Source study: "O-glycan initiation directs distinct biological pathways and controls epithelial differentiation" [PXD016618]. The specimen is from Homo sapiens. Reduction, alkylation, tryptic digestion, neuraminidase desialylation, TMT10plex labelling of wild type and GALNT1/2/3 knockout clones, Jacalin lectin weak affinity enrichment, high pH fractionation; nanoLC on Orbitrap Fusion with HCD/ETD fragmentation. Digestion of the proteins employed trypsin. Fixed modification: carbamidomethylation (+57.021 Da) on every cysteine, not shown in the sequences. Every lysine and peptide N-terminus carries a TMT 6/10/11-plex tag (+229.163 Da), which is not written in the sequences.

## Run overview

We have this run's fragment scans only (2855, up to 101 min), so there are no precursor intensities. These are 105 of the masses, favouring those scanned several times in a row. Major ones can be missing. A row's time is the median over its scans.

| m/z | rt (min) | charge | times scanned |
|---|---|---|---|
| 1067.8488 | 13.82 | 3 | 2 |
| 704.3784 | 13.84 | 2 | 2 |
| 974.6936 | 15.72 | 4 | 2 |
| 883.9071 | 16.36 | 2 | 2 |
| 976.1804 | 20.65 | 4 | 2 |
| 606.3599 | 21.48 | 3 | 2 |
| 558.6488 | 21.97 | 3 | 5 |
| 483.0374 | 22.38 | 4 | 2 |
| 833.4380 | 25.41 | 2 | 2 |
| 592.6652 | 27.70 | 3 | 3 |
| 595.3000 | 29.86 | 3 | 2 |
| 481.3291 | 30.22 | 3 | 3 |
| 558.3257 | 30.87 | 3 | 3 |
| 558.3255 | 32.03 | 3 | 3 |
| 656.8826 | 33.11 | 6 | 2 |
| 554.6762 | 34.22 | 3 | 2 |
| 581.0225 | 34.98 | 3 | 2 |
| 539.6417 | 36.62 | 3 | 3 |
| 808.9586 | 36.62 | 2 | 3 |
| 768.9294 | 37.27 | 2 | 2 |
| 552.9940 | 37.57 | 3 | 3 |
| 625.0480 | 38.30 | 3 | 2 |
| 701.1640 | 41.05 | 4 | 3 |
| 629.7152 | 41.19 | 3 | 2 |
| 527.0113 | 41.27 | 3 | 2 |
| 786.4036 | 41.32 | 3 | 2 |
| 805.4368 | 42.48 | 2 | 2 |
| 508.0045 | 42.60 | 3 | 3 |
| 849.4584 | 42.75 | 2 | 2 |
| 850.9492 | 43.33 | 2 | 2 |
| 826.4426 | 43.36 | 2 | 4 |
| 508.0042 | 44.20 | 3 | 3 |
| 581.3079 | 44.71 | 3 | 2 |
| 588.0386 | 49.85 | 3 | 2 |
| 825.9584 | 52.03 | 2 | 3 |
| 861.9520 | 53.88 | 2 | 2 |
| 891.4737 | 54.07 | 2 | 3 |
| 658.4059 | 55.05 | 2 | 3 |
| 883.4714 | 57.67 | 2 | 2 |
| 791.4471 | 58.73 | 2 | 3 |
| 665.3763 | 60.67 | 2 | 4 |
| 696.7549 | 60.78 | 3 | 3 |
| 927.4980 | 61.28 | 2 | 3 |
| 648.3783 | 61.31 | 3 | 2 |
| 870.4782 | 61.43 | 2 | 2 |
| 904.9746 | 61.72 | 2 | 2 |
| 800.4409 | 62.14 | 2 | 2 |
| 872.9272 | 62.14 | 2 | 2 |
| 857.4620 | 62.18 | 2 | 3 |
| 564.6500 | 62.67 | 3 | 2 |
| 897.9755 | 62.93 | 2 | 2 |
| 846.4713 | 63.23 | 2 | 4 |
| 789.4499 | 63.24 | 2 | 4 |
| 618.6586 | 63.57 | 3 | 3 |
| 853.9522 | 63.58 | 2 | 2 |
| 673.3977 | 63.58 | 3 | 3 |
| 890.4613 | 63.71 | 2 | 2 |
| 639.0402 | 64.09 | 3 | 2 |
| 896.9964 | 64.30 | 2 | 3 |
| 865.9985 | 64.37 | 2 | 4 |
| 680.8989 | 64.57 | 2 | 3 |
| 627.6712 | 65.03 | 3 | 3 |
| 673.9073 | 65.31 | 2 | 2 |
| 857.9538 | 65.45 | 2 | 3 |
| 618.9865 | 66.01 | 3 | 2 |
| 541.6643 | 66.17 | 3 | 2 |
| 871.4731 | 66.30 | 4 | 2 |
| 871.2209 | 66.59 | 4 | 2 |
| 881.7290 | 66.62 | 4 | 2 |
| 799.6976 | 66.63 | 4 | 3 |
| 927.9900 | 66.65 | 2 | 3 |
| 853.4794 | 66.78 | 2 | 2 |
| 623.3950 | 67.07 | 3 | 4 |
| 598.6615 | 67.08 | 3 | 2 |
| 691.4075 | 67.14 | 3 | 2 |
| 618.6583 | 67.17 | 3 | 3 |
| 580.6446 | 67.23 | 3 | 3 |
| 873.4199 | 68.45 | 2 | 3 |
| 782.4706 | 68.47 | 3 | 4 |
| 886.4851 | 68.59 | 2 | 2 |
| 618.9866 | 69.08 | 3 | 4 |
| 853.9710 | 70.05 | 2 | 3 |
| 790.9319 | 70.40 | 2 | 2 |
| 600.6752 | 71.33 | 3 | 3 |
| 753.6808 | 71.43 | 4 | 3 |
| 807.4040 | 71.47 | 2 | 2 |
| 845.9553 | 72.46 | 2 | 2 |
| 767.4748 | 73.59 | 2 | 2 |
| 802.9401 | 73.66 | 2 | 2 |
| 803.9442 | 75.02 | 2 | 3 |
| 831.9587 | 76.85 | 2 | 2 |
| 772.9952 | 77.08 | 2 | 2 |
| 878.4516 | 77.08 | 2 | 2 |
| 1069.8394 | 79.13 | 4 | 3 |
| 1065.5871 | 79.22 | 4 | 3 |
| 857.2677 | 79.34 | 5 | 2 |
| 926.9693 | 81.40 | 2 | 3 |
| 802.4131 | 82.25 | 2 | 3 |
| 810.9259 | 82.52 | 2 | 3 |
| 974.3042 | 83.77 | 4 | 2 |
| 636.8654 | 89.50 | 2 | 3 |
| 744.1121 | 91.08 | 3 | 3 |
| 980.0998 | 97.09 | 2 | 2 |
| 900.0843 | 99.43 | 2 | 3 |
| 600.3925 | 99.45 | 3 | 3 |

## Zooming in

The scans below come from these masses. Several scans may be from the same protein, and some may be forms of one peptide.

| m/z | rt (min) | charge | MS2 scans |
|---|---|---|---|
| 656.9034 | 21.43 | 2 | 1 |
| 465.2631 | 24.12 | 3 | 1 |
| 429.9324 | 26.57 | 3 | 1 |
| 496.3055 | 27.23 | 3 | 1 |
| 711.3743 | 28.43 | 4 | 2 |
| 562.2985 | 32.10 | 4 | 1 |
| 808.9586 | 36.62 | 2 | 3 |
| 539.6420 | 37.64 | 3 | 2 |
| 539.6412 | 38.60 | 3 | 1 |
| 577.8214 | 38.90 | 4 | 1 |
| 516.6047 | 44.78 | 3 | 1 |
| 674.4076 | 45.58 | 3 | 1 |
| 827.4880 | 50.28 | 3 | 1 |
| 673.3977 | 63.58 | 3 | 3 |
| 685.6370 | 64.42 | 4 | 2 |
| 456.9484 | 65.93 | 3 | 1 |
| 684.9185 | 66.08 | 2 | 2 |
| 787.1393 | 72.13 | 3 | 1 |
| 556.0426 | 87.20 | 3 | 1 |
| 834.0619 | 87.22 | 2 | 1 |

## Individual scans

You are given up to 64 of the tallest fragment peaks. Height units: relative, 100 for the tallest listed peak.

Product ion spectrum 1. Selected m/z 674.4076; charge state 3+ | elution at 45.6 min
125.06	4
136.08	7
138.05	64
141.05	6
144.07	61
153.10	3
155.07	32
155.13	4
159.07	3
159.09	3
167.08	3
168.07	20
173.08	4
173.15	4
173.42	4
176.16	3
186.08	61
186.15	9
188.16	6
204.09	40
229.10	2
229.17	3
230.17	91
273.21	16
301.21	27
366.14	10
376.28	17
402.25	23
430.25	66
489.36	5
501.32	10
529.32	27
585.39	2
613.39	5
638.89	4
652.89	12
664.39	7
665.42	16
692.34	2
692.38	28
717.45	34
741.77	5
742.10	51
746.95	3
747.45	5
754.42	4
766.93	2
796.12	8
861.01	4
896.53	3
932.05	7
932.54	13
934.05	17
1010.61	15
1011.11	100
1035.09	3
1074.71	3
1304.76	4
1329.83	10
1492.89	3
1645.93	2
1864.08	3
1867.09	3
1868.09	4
Top hit: AEVYPSAKPMIK - fairly high
From: Golgi integral membrane protein 4 (GOLIM4, O00461)
Peak annotations:
y1 +K: 376.28
y2 +I: 489.36
y4 +PM: 717.45
y5 +K: 1074.71
y8 +PSA: 1329.83
y8^2+: 665.42
y9 +Y: 1492.89
y9^2+: 746.95
y11^2+ +EV: 861.01
b1 +A: 301.21
b2 +E: 430.25
b3 +V: 529.32
b4 +Y: 692.38
b8: 1304.76
b8^2+: 652.89
b10^2+ +PM: 766.93
b11 +I: 1645.93
a1: 273.21
a2: 402.25
a3: 501.32
a4: 664.39
parent^2+: 1011.11
internal PSAK: 613.39
Y immonium: 136.08
tag ion: 230.17
y9^2+ isotope: 747.45

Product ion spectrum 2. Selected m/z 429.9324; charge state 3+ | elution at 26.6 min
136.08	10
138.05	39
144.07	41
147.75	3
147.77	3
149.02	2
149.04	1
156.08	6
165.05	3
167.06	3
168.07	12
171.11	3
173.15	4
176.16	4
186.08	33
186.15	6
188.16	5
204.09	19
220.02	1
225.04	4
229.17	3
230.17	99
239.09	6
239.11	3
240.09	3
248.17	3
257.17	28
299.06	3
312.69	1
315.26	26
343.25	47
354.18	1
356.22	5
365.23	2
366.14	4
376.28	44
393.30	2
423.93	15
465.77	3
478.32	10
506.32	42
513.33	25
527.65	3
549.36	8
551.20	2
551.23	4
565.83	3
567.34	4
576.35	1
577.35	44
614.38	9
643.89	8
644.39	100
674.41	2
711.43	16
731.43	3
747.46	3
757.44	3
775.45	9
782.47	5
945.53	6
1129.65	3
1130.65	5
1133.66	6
Top hit: LYAPTHK - high
From: Golgi integral membrane protein 4 (GOLIM4, O00461)
Peak annotations:
y1 +K: 376.28
y2 +H: 513.33
y2^2+: 257.17
y3 +T: 614.38
y4 +P: 711.43
y4^2+: 356.22
y5 +A: 782.47
y6 +Y: 945.53
b1 +L: 343.25
b2 +Y: 506.32
b3 +A: 577.35
b4 +P: 674.41
b5 +T: 775.45
b5-18: 757.44
a1: 315.26
a2: 478.32
a3: 549.36
a5: 747.46
parent-18^3+: 423.93
parent^2+: 644.39
internal TH: 239.11
Y immonium: 136.08
tag ion: 230.17

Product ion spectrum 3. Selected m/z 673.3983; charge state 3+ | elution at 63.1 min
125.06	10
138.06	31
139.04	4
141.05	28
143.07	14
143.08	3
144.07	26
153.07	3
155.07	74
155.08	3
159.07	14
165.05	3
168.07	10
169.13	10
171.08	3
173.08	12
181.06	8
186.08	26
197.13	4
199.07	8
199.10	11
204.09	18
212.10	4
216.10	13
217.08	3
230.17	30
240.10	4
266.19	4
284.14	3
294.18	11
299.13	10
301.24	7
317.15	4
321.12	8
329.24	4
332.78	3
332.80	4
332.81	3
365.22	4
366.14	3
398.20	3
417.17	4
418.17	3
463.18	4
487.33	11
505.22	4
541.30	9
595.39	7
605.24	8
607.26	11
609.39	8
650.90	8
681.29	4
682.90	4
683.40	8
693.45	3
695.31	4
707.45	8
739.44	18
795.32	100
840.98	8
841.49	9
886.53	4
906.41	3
Top hit: VSVTKPFM(+15.99)LPPVAAS - low
From: Kit ligand (KITLG, P21583), if the peptide is right
Peak annotations:
y6: 541.30
b1 +V: 329.24
b5^2+: 487.33
b7^2+ +PF: 609.39
b8^2+ +M(+15.99): 682.90
b9^2+ +L: 739.44
a1: 301.24
tag ion: 230.17

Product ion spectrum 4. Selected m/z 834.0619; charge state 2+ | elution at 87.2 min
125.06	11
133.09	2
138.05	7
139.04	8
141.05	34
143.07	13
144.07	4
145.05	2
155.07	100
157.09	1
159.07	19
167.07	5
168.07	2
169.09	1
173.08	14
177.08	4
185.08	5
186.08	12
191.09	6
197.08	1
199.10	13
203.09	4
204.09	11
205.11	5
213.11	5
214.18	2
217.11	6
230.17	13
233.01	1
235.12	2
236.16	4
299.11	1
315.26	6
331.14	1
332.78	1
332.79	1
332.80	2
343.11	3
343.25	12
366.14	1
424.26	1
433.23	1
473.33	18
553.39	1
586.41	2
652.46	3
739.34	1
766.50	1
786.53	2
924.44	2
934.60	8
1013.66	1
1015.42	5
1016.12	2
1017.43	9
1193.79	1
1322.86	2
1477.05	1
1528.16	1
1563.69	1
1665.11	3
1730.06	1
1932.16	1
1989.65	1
Top hit: IPLVNISLLPK at M+2 - fairly high
From: N-acetylglucosamine-1-phosphotransferase subunits alpha/beta (GNPTAB, Q3T906)
Peak annotations:
y2 +PK: 473.33
y3 +L: 586.41
y5 +SL: 786.53
y7 +NI: 1013.66
y10 +PLV: 1322.86
b1 +I: 343.25
b3 +PL: 553.39
b4 +V: 652.46
b5 +N: 766.50
a1: 315.26
parent: 1665.11
tag ion: 230.17

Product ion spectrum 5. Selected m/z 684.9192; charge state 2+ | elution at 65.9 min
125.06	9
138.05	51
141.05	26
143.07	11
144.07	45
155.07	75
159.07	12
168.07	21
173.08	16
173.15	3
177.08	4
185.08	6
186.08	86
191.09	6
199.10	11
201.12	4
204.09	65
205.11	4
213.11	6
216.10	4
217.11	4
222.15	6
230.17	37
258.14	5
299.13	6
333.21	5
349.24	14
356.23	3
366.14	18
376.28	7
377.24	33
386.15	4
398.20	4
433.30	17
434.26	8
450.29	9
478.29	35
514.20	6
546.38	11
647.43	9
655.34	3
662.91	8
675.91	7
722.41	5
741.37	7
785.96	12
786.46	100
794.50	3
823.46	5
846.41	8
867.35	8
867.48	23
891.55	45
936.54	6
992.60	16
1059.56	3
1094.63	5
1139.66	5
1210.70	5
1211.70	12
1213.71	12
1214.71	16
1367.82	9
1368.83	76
Top hit: FTPFTLGK - high
From: Ephrin-A1 (EFNA1, P20827)
Peak annotations:
y1 +K: 376.28
y2 +G: 433.30
y3 +L: 546.38
y4 +T: 647.43
y5 +F: 794.50
y6 +P: 891.55
y7 +T: 992.60
b1 +F: 377.24
b2 +T: 478.29
b4 +PF: 722.41
b5 +T: 823.46
b6 +L: 936.54
a1: 349.24
a2: 450.29
parent-18^2+: 675.91
parent: 1368.83
tag ion: 230.17

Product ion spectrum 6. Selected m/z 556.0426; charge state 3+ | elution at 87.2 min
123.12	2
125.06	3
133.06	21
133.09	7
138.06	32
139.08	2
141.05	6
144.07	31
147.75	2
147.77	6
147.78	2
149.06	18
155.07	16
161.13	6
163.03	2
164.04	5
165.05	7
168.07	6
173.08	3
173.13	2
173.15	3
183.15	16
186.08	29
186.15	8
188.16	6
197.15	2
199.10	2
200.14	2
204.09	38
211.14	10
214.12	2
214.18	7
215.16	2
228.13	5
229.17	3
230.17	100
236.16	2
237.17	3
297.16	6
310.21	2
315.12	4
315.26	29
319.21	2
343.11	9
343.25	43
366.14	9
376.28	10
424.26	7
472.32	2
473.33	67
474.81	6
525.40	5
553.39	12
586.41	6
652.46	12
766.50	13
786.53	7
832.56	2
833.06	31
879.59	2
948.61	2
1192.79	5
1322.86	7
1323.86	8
Top hit: IPLVNISLLPK at M+1 - high
From: N-acetylglucosamine-1-phosphotransferase subunits alpha/beta (GNPTAB, Q3T906)
Peak annotations:
y1 +K: 376.28
y2 +P: 473.33
y2^2+: 237.17
y3 +L: 586.41
y5 +SL: 786.53
y10: 1322.86
b1 +I: 343.25
b3 +PL: 553.39
b4 +V: 652.46
b5 +N: 766.50
b6 +I: 879.59
b9 +SLL: 1192.79
b7-18: 948.61
a1: 315.26
a3: 525.40
parent^2+: 833.06
internal PLV: 310.21
internal PLVN: 424.26
tag ion: 230.17
y10 isotope: 1323.86

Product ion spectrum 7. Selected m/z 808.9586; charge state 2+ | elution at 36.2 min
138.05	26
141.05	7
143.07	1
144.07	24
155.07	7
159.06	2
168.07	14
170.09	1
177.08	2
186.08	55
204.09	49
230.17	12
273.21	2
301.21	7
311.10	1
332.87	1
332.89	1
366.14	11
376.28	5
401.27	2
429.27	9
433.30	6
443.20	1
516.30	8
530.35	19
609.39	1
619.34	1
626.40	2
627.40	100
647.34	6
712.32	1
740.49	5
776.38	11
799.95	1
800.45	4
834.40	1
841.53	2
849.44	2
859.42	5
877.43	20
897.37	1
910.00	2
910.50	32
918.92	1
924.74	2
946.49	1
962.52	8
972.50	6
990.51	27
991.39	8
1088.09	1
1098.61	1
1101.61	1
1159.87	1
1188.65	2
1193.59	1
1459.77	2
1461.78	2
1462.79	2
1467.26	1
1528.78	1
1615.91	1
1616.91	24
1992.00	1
Top hit: AQSMETLPPGK - high
From: Polypeptide N-acetylgalactosaminyltransferase 2 (GALNT2, Q10471)
Peak annotations:
y1 +K: 376.28
y2 +G: 433.30
y3 +P: 530.35
y4 +P: 627.40
y5 +L: 740.49
y6 +T: 841.53
y8 +ME: 1101.61
y9 +S: 1188.65
b1 +A: 301.21
b2 +Q: 429.27
b3 +S: 516.30
b4 +M: 647.34
b5 +E: 776.38
b6 +T: 877.43
b7 +L: 990.51
y4-18: 609.39
b6-18: 859.42
b7-18: 972.50
a1: 273.21
a2: 401.27
a4: 619.34
a6: 849.44
a7: 962.52
parent-18^2+: 799.95
parent: 1616.91
tag ion: 230.17

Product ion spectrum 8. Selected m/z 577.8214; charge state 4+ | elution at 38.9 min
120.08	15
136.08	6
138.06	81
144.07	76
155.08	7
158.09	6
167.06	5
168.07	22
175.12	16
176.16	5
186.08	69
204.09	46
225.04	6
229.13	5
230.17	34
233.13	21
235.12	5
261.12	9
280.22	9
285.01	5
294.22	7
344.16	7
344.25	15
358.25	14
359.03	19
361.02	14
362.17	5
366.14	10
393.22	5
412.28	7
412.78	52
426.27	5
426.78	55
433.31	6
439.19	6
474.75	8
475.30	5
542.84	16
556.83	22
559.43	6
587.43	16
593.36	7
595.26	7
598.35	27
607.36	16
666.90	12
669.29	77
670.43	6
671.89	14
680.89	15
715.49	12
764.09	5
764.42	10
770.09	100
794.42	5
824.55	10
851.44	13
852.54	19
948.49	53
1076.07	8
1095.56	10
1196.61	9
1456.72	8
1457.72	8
Top hit: KQHPYTFPGGSGTVFAR - high
From: Polypeptide N-acetylgalactosaminyltransferase 2 (GALNT2, Q10471)
Peak annotations:
y1 +R: 175.12
y3 +FA: 393.22
y8: 794.42
y9 +G: 851.44
y10 +P: 948.49
y10^2+: 474.75
y11 +F: 1095.56
y12 +T: 1196.61
y14 +PY: 1456.72
b1 +K: 587.43
b1^2+: 294.22
b2 +Q: 715.49
b2^2+: 358.25
b3 +H: 852.54
b3^2+: 426.78
b4^2+ +P: 475.30
b5^2+ +Y: 556.83
b6^2+ +T: 607.36
b7^2+ +F: 680.89
y1-17: 158.09
y2-17: 229.13
b6-18^2+: 598.35
b7-18^2+: 671.89
a1: 559.43
a3: 824.55
parent^3+: 770.09
internal PYT-18: 344.16
internal PYT: 362.17
F immonium: 120.08
Y immonium: 136.08
tag ion: 230.17
y14 isotope: 1457.72

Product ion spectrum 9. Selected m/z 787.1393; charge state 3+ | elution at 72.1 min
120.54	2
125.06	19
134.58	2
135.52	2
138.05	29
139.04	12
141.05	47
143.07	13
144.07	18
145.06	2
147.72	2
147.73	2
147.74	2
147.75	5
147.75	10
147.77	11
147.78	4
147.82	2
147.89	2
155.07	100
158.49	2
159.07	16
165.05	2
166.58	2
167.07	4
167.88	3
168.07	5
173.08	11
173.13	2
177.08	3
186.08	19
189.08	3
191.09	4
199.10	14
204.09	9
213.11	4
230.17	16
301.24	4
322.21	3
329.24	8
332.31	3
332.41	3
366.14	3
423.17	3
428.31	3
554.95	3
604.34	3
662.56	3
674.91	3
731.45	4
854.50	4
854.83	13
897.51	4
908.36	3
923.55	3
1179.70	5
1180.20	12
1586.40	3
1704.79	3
Top hit: VSVTKPFMLPPVAASSLR at M+1 - low
From: Kit ligand (KITLG, P21583), if the peptide is right
Peak annotations:
y6: 604.34
y9 +PPV: 897.51
b1 +V: 329.24
b8^2+: 674.91
b9^2+ +L: 731.45
a1: 301.24
parent^2+: 1179.70
tag ion: 230.17
parent^2+ isotope: 1180.20

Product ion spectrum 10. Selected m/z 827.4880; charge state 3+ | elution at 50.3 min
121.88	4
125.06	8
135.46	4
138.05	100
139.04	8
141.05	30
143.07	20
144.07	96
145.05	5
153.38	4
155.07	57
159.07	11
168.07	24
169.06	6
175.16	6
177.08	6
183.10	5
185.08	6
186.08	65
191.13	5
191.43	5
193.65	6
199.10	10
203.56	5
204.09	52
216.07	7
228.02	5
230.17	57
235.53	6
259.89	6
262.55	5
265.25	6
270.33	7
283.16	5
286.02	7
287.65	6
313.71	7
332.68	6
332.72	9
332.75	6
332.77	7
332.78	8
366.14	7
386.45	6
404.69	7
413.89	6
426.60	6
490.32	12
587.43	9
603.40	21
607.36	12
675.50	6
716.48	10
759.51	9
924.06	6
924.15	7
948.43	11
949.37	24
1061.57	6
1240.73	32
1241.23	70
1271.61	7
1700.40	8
Top hit: KATPYTFPGGTGQIINK - fairly high
From: Polypeptide N-acetylgalactosaminyltransferase 1 (GALNT1, Q10472)
Peak annotations:
y2 +NK: 490.32
y3 +I: 603.40
y4 +I: 716.48
y10^2+: 607.36
b1 +K: 587.43
b3 +AT: 759.51
parent^2+: 1240.73
tag ion: 230.17
parent^2+ isotope: 1241.23

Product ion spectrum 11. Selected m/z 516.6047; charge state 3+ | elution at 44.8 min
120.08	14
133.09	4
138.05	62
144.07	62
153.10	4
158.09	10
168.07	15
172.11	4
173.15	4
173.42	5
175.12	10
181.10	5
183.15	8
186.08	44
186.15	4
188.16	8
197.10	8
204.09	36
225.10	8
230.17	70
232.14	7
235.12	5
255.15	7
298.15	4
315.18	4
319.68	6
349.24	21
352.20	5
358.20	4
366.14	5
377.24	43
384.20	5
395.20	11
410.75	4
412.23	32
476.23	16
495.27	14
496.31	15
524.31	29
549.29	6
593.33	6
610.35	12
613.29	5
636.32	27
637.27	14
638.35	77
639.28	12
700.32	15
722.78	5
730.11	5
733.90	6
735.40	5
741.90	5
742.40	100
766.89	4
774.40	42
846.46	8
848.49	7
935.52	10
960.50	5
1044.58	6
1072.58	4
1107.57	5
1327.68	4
Top hit: FFNPISHPM(+15.99)GR - fairly high
From: CD44 antigen (CD44, P16070)
Peak annotations:
y1 +R: 175.12
y2 +G: 232.14
y4 +PM(+15.99): 476.23
y5 +H: 613.29
y6 +S: 700.32
b1 +F: 377.24
b2 +F: 524.31
b3 +N: 638.35
b4 +P: 735.40
b5 +I: 848.49
b6 +S: 935.52
b7 +H: 1072.58
y1-17: 158.09
y3-64: 315.18
y4-64: 412.23
y5-64: 549.29
y6-64: 636.32
y8-64: 846.46
y9-64: 960.50
y10-64: 1107.57
a1: 349.24
a2: 496.31
a3: 610.35
a7: 1044.58
parent-64^3+: 495.27
parent^2+: 774.40
F immonium: 120.08
tag ion: 230.17

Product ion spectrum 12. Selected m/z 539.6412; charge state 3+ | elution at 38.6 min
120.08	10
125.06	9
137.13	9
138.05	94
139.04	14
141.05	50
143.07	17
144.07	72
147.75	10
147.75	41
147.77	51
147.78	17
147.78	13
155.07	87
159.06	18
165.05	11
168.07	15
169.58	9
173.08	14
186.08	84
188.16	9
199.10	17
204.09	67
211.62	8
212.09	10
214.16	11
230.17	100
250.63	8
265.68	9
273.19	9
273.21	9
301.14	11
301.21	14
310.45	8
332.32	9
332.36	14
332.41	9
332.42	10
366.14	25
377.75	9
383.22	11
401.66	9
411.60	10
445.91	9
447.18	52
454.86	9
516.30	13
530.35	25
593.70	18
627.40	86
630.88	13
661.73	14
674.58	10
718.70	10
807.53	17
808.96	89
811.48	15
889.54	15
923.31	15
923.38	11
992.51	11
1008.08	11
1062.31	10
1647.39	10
Same neutral mass as scan 7, at another charge, but 2 min later. The peaks in common include that scan's b1, b3, y3 and y4.
Top hit: AQSMETLPPGK - fairly high
From: Polypeptide N-acetylgalactosaminyltransferase 2 (GALNT2, Q10471)
Peak annotations:
y3 +PGK: 530.35
y3^2+: 265.68
y4 +P: 627.40
b1 +A: 301.21
b3 +QS: 516.30
a1: 273.21
parent^2+: 808.96
tag ion: 230.17

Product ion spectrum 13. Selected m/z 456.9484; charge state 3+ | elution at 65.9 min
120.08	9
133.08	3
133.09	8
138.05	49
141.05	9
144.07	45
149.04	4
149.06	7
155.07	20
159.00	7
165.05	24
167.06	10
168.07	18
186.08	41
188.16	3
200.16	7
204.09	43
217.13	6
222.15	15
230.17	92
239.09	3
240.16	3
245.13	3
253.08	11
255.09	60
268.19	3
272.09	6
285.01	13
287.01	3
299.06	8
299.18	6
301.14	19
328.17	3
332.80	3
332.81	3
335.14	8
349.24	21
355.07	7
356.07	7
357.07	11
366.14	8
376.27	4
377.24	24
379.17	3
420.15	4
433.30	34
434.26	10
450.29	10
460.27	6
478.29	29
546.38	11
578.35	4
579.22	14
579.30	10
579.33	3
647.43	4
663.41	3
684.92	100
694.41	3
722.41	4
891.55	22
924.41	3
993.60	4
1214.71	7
Same neutral mass as scan 5, at another charge and at about the same time. Recurring here: scan 5's b1, b2, b4, y1, y2, y3, y4 and y6.
Top hit: FTPFTLGK - high
From: Ephrin-A1 (EFNA1, P20827)
Peak annotations:
y1 +K: 376.27
y2 +G: 433.30
y3 +L: 546.38
y4 +T: 647.43
y6 +PF: 891.55
b1 +F: 377.24
b2 +T: 478.29
b4 +PF: 722.41
b2-18: 460.27
a1: 349.24
a2: 450.29
a4: 694.41
parent^2+: 684.92
F immonium: 120.08
tag ion: 230.17

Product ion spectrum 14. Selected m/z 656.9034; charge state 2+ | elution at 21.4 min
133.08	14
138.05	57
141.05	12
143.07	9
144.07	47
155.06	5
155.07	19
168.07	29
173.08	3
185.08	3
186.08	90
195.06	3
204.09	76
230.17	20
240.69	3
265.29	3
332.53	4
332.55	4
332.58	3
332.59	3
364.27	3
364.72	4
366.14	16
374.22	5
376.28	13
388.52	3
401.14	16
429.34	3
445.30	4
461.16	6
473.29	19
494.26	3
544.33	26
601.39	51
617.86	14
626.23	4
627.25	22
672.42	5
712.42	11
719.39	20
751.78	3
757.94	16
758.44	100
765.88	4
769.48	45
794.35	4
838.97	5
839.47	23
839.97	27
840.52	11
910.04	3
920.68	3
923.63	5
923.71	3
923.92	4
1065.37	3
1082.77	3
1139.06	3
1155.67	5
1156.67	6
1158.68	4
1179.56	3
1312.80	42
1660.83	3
Top hit: GSVAPAPGAK - high
From: Xyloside xylosyltransferase 1 (XXYLT1, Q8NBI6)
Peak annotations:
y1 +K: 376.28
y4 +PGA: 601.39
y5 +A: 672.42
y6 +P: 769.48
y7 +A: 840.52
b2 +GS: 374.22
b3 +V: 473.29
b4 +A: 544.33
b6 +PA: 712.42
a3: 445.30
parent: 1312.80
tag ion: 230.17

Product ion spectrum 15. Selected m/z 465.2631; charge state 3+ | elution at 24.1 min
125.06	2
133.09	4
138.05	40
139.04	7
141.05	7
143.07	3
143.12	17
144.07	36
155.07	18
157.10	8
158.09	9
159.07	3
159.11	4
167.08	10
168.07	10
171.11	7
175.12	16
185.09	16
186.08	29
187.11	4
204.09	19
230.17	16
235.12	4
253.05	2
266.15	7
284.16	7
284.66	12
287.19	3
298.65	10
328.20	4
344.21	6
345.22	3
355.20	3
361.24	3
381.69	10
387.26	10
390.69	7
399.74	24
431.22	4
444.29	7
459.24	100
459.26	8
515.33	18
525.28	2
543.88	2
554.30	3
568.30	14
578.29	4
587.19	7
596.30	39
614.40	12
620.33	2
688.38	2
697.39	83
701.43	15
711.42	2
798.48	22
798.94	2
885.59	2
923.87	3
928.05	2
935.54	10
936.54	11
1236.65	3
Top hit: GGDHPSVAVGIR - high
From: Alpha-1,6-mannosyl-glycoprotein 2-beta-N-acetylglucosaminyltransferase (MGAT2, Q10469)
Peak annotations:
y1 +R: 175.12
y3 +GI: 345.22
y4 +V: 444.29
y5 +A: 515.33
y6 +V: 614.40
y7 +S: 701.43
y8 +P: 798.48
y8^2+: 399.74
y9 +H: 935.54
y11^2+ +GD: 554.30
b1 +G: 287.19
b2 +G: 344.21
b3 +D: 459.24
b4 +H: 596.30
b4^2+: 298.65
b6^2+ +PS: 390.69
b9^2+ +VAV: 525.28
y1-17: 158.09
y3-17: 328.20
b4-18: 578.29
b6-18^2+: 381.69
b7-18^2+: 431.22
a4: 568.30
parent-18^3+: 459.26
parent^2+: 697.39
internal VA-28: 143.12
internal VG: 157.10
internal SV-28: 159.11
internal PS-18: 167.08
internal VA: 171.11
internal PS: 185.09
internal SV: 187.11
internal HP: 235.12
internal PSV-18: 266.15
internal PSV: 284.16
internal PSVA: 355.20
tag ion: 230.17
y9 isotope: 936.54

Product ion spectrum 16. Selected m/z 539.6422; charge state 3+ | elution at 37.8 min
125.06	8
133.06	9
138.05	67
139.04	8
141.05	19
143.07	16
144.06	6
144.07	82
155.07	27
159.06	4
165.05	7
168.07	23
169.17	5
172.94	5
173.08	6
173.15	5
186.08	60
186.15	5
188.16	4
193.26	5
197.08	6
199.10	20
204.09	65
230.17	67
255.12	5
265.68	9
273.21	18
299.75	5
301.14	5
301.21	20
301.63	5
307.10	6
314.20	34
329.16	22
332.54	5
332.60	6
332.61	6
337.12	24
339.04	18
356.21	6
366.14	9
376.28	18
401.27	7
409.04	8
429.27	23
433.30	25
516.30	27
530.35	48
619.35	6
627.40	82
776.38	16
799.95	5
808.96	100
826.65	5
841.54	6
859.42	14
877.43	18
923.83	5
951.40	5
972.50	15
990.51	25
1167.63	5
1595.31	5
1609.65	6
The same neutral mass as scan 7, in a different charge state, but 2 min later. The peaks in common include scan 7's b5, b6, b7, y1, y2, y3, y4 and y6.
Top hit: AQSMETLPPGK - high
From: Polypeptide N-acetylgalactosaminyltransferase 2 (GALNT2, Q10471)
Peak annotations:
y1 +K: 376.28
y2 +G: 433.30
y3 +P: 530.35
y3^2+: 265.68
y4 +P: 627.40
y4^2+: 314.20
y6 +TL: 841.54
b1 +A: 301.21
b2 +Q: 429.27
b3 +S: 516.30
b5 +ME: 776.38
b6 +T: 877.43
b7 +L: 990.51
b6-18: 859.42
b7-18: 972.50
a1: 273.21
a2: 401.27
parent^2+: 808.96
tag ion: 230.17

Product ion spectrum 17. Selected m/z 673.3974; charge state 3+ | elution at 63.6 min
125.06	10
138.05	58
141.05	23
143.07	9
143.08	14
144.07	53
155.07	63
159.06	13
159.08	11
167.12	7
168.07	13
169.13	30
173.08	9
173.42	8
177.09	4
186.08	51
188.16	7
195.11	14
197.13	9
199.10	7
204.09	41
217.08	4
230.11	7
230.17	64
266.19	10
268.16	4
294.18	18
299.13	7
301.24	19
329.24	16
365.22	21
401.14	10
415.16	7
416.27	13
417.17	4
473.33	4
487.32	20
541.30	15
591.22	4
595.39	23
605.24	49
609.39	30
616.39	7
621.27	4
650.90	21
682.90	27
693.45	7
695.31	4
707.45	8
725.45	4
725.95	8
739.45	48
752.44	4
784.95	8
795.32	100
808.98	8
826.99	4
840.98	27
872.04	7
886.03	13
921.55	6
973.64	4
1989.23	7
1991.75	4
Top hit: VSVTKPFM(+15.99)LPPVAAS - high
From: Kit ligand (KITLG, P21583)
Peak annotations:
y2 +AS: 177.09
y6: 541.30
b1 +V: 329.24
b2 +S: 416.27
b4 +VT: 616.39
b5 +K: 973.64
b5^2+: 487.32
b7^2+ +PF: 609.39
b8^2+ +M(+15.99): 682.90
b9^2+ +L: 739.45
b12^2+ +PPV: 886.03
b13^2+ +A: 921.55
y2-18: 159.08
y3-18: 230.11
a1: 301.24
internal PVA: 268.16
internal PPV: 294.18
internal PPVA: 365.22
tag ion: 230.17

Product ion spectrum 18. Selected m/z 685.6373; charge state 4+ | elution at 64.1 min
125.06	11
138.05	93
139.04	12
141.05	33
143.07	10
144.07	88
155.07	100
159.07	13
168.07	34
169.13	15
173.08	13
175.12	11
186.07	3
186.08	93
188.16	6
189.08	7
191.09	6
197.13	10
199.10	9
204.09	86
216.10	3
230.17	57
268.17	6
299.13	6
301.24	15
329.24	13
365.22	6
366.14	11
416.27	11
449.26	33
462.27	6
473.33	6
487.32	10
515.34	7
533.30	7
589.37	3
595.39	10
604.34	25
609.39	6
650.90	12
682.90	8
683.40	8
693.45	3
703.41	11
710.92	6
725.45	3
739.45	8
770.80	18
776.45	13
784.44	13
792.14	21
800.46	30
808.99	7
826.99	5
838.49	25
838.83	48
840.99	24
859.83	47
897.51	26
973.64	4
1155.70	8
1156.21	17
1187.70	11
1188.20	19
Top hit: VSVTKPFM(+15.99)LPPVAASSLR and O-linked sugar of composition HexNAc1Hex1 (+365.132 Da), position not fixed by the fragments - fairly high
From: Kit ligand (KITLG, P21583)
Peak annotations:
y1 +R: 175.12
y4 +SSL: 462.27
y5 +A: 533.30
y6 +A: 604.34
y7 +V: 703.41
y8 +P: 800.46
y9 +P: 897.51
y9^2+: 449.26
b1 +V: 329.24
b2 +S: 416.27
b3 +V: 515.34
b5 +TK: 973.64
b5^2+: 487.32
b7^2+ +PF: 609.39
b8^2+ +M(+15.99): 682.90
b9^2+ +L: 739.45
a1: 301.24
HexNAc fragment oxonium: 138.05
HexNAc fragment oxonium: 144.07
HexNAc-2H2O oxonium: 168.07
HexNAc-H2O oxonium: 186.08
HexNAc oxonium: 204.09
HexHexNAc oxonium: 366.14
Y0^3+: 792.14
Y1^3+: 859.83
Y0^2+: 1187.70
internal PV-28: 169.13
internal PV: 197.13
internal PVA: 268.17
internal PPVA: 365.22
tag ion: 230.17
b8^2+ isotope: 683.40
Y0^2+ isotope: 1188.20

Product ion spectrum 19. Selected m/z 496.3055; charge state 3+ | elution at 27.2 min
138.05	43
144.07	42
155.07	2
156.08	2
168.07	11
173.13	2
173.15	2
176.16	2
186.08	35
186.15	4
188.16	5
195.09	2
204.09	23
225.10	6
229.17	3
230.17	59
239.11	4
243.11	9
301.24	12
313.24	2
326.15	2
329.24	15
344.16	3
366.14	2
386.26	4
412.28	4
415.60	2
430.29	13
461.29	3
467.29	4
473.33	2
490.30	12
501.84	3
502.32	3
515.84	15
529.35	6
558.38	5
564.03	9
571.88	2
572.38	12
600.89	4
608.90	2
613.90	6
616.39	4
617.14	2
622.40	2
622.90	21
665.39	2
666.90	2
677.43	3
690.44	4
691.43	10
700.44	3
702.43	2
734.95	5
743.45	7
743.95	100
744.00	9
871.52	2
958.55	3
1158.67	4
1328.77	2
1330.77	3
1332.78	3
Top hit: VTVSGKITHS - high
From: Ephrin-A1 (EFNA1, P20827)
Peak annotations:
y2 +HS: 243.11
y3 +T: 344.16
y6 +GKI: 871.52
y7 +S: 958.55
y9 +TV: 1158.67
b1 +V: 329.24
b2 +T: 430.29
b3 +V: 529.35
b4 +S: 616.39
b6^2+ +GK: 515.84
b7^2+ +I: 572.38
b8^2+ +T: 622.90
b9^2+ +H: 691.43
y2-18: 225.10
y3-18: 326.15
b2-18: 412.28
b8-18^2+: 613.90
a1: 301.24
parent-18^3+: 490.30
parent^2+: 743.95
internal SGK: 502.32
tag ion: 230.17

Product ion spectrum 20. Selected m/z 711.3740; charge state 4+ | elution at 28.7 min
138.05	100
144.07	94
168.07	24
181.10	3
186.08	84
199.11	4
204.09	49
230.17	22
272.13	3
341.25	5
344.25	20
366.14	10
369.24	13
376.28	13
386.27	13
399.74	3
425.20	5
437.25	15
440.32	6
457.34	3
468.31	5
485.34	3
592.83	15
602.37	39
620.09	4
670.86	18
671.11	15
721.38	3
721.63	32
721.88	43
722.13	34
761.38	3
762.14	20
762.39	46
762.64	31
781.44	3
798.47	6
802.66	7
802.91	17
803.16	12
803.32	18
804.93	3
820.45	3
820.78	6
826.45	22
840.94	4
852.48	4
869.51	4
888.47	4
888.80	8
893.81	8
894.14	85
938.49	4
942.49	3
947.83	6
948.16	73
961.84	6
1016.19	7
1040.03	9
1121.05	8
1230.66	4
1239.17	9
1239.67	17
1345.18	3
Top hit: RVPSEAPPTEVPDRDPEK with O-linked sugar of composition HexNAc1Hex1 (+365.132 Da); the site is not settled - fairly high
From: Dystroglycan 1 (DAG1, Q14118)
Peak annotations:
y1 +K: 376.28
y3 +PE: 602.37
y5^2+ +RD: 437.25
y8^2+ +VPD: 592.83
y12^2+: 804.93
b1 +R: 386.27
b2 +V: 485.34
b5 +PSE: 798.47
b5^2+: 399.74
b6 +A: 869.51
b15^2+: 938.49
b2-17: 468.31
b5-17: 781.44
b6-17: 852.48
a2: 457.34
HexNAc fragment oxonium: 138.05
HexNAc fragment oxonium: 144.07
HexNAc-2H2O oxonium: 168.07
HexNAc-H2O oxonium: 186.08
HexNAc oxonium: 204.09
HexHexNAc oxonium: 366.14
Y0^4+: 620.09
Y1^4+: 670.86
Y0^3+: 826.45
Y1^3+: 894.14
Y0^2+: 1239.17
parent^3+: 948.16
internal PT-18: 181.10
internal PT: 199.11
internal DR: 272.13
internal PPTE: 425.20
tag ion: 230.17
Y1^4+ isotope: 671.11
Y0^2+ isotope: 1239.67

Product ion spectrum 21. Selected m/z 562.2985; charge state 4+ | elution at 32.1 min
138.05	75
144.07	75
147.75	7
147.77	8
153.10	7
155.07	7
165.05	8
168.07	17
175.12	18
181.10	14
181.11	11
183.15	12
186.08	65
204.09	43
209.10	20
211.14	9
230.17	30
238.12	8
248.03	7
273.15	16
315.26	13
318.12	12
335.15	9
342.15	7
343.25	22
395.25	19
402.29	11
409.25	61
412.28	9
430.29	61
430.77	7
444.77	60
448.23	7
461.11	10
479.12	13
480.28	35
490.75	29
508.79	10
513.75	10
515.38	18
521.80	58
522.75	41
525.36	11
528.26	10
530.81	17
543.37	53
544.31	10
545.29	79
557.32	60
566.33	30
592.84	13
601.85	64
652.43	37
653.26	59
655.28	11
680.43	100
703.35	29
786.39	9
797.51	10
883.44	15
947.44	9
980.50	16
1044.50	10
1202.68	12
Top hit: LSLHHAATAAPPM(+15.99)GTPLCR - high
From: Xylosyltransferase 2 (XYLT2, Q9H1B5)
Peak annotations:
y1 +R: 175.12
y2 +C: 335.15
y3 +L: 448.23
y4 +P: 545.29
y4^2+: 273.15
y6 +GT: 703.35
y8 +PM(+15.99): 947.44
y9 +P: 1044.50
y9^2+: 522.75
b1 +L: 343.25
b2 +S: 430.29
b3 +L: 543.37
b4 +H: 680.43
b5^2+ +H: 409.25
b6^2+ +A: 444.77
b7^2+ +A: 480.28
b8^2+ +T: 530.81
b9^2+ +A: 566.33
b10 +A: 1202.68
b10^2+: 601.85
y2-17: 318.12
y4-17: 528.26
y7-64: 786.39
y8-64: 883.44
y9-64: 980.50
y9-64^2+: 490.75
y9-18^2+: 513.75
b2-18: 412.28
b3-18: 525.36
b8-18^2+: 521.80
b9-18^2+: 557.32
b10-18^2+: 592.84
a1: 315.26
a2: 402.29
a3: 515.38
a4: 652.43
internal HA-28: 181.11
internal PL-28: 183.15
internal HA: 209.10
internal PL: 211.14
internal PPM(+15.99): 342.15
tag ion: 230.17

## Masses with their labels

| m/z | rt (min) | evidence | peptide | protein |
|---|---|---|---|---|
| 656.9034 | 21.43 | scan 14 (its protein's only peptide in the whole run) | GSVAPAPGAK | XXYLT1 (rests on one peptide) |
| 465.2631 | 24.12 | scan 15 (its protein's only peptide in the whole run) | GGDHPSVAVGIR | MGAT2 (rests on one peptide) |
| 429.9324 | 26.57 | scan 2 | LYAPTHK | GOLIM4 |
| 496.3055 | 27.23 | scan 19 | VTVSGKITHS | EFNA1 |
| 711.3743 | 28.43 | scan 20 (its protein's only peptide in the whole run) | RVPSEAPPTEVPDRDPEK + O-linked sugar of composition HexNAc1Hex1 (+365.132 Da) (site open) | DAG1 (rests on one peptide) |
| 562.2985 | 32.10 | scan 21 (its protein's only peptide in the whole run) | LSLHHAATAAPPM(+15.99)GTPLCR | XYLT2 (rests on one peptide) |
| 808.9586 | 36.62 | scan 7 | AQSMETLPPGK | GALNT2 |
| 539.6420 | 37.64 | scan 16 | AQSMETLPPGK | GALNT2 |
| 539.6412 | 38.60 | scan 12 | AQSMETLPPGK | GALNT2 |
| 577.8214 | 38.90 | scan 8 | KQHPYTFPGGSGTVFAR | GALNT2 |
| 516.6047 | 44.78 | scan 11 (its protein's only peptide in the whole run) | FFNPISHPM(+15.99)GR | CD44 (rests on one peptide) |
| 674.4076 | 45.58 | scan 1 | AEVYPSAKPMIK | GOLIM4 |
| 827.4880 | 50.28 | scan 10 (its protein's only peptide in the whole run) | KATPYTFPGGTGQIINK | GALNT1 (rests on one peptide) |
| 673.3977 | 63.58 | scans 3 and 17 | VSVTKPFM(+15.99)LPPVAAS | KITLG |
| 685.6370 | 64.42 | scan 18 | VSVTKPFM(+15.99)LPPVAASSLR and O-linked sugar of composition HexNAc1Hex1 (+365.132 Da), position not fixed by the fragments | KITLG |
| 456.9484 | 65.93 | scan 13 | FTPFTLGK | EFNA1 |
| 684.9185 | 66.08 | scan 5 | FTPFTLGK | EFNA1 |
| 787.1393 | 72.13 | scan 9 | VSVTKPFMLPPVAASSLR at M+1 (uncertain) | KITLG, if the peptide is right |
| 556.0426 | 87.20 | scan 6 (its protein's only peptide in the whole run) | IPLVNISLLPK at M+1 | GNPTAB (rests on one peptide) |
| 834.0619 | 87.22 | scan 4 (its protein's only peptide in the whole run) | IPLVNISLLPK at M+2 | GNPTAB (rests on one peptide) |

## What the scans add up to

- Scans 1 and 2: 2 peptides of Golgi integral membrane protein 4 (GOLIM4, O00461). These scans cover residues 304-310 and 391-402 of its 696 residues.
- Scans 5, 13 and 19: 2 peptides of Ephrin-A1 (EFNA1, P20827). These scans cover residues 111-118 and 145-154 of its 205 residues.
- Scans 7, 8, 12 and 16: 2 peptides of Polypeptide N-acetylgalactosaminyltransferase 2 (GALNT2, Q10471). These scans cover residues 65-75 and 363-379 of its 571 residues.
- Scans 17 and 18: 2 peptides of Kit ligand (KITLG, P21583). These scans cover residues 177-194 of its 273 residues. Scans 3 and 9 may belong here too.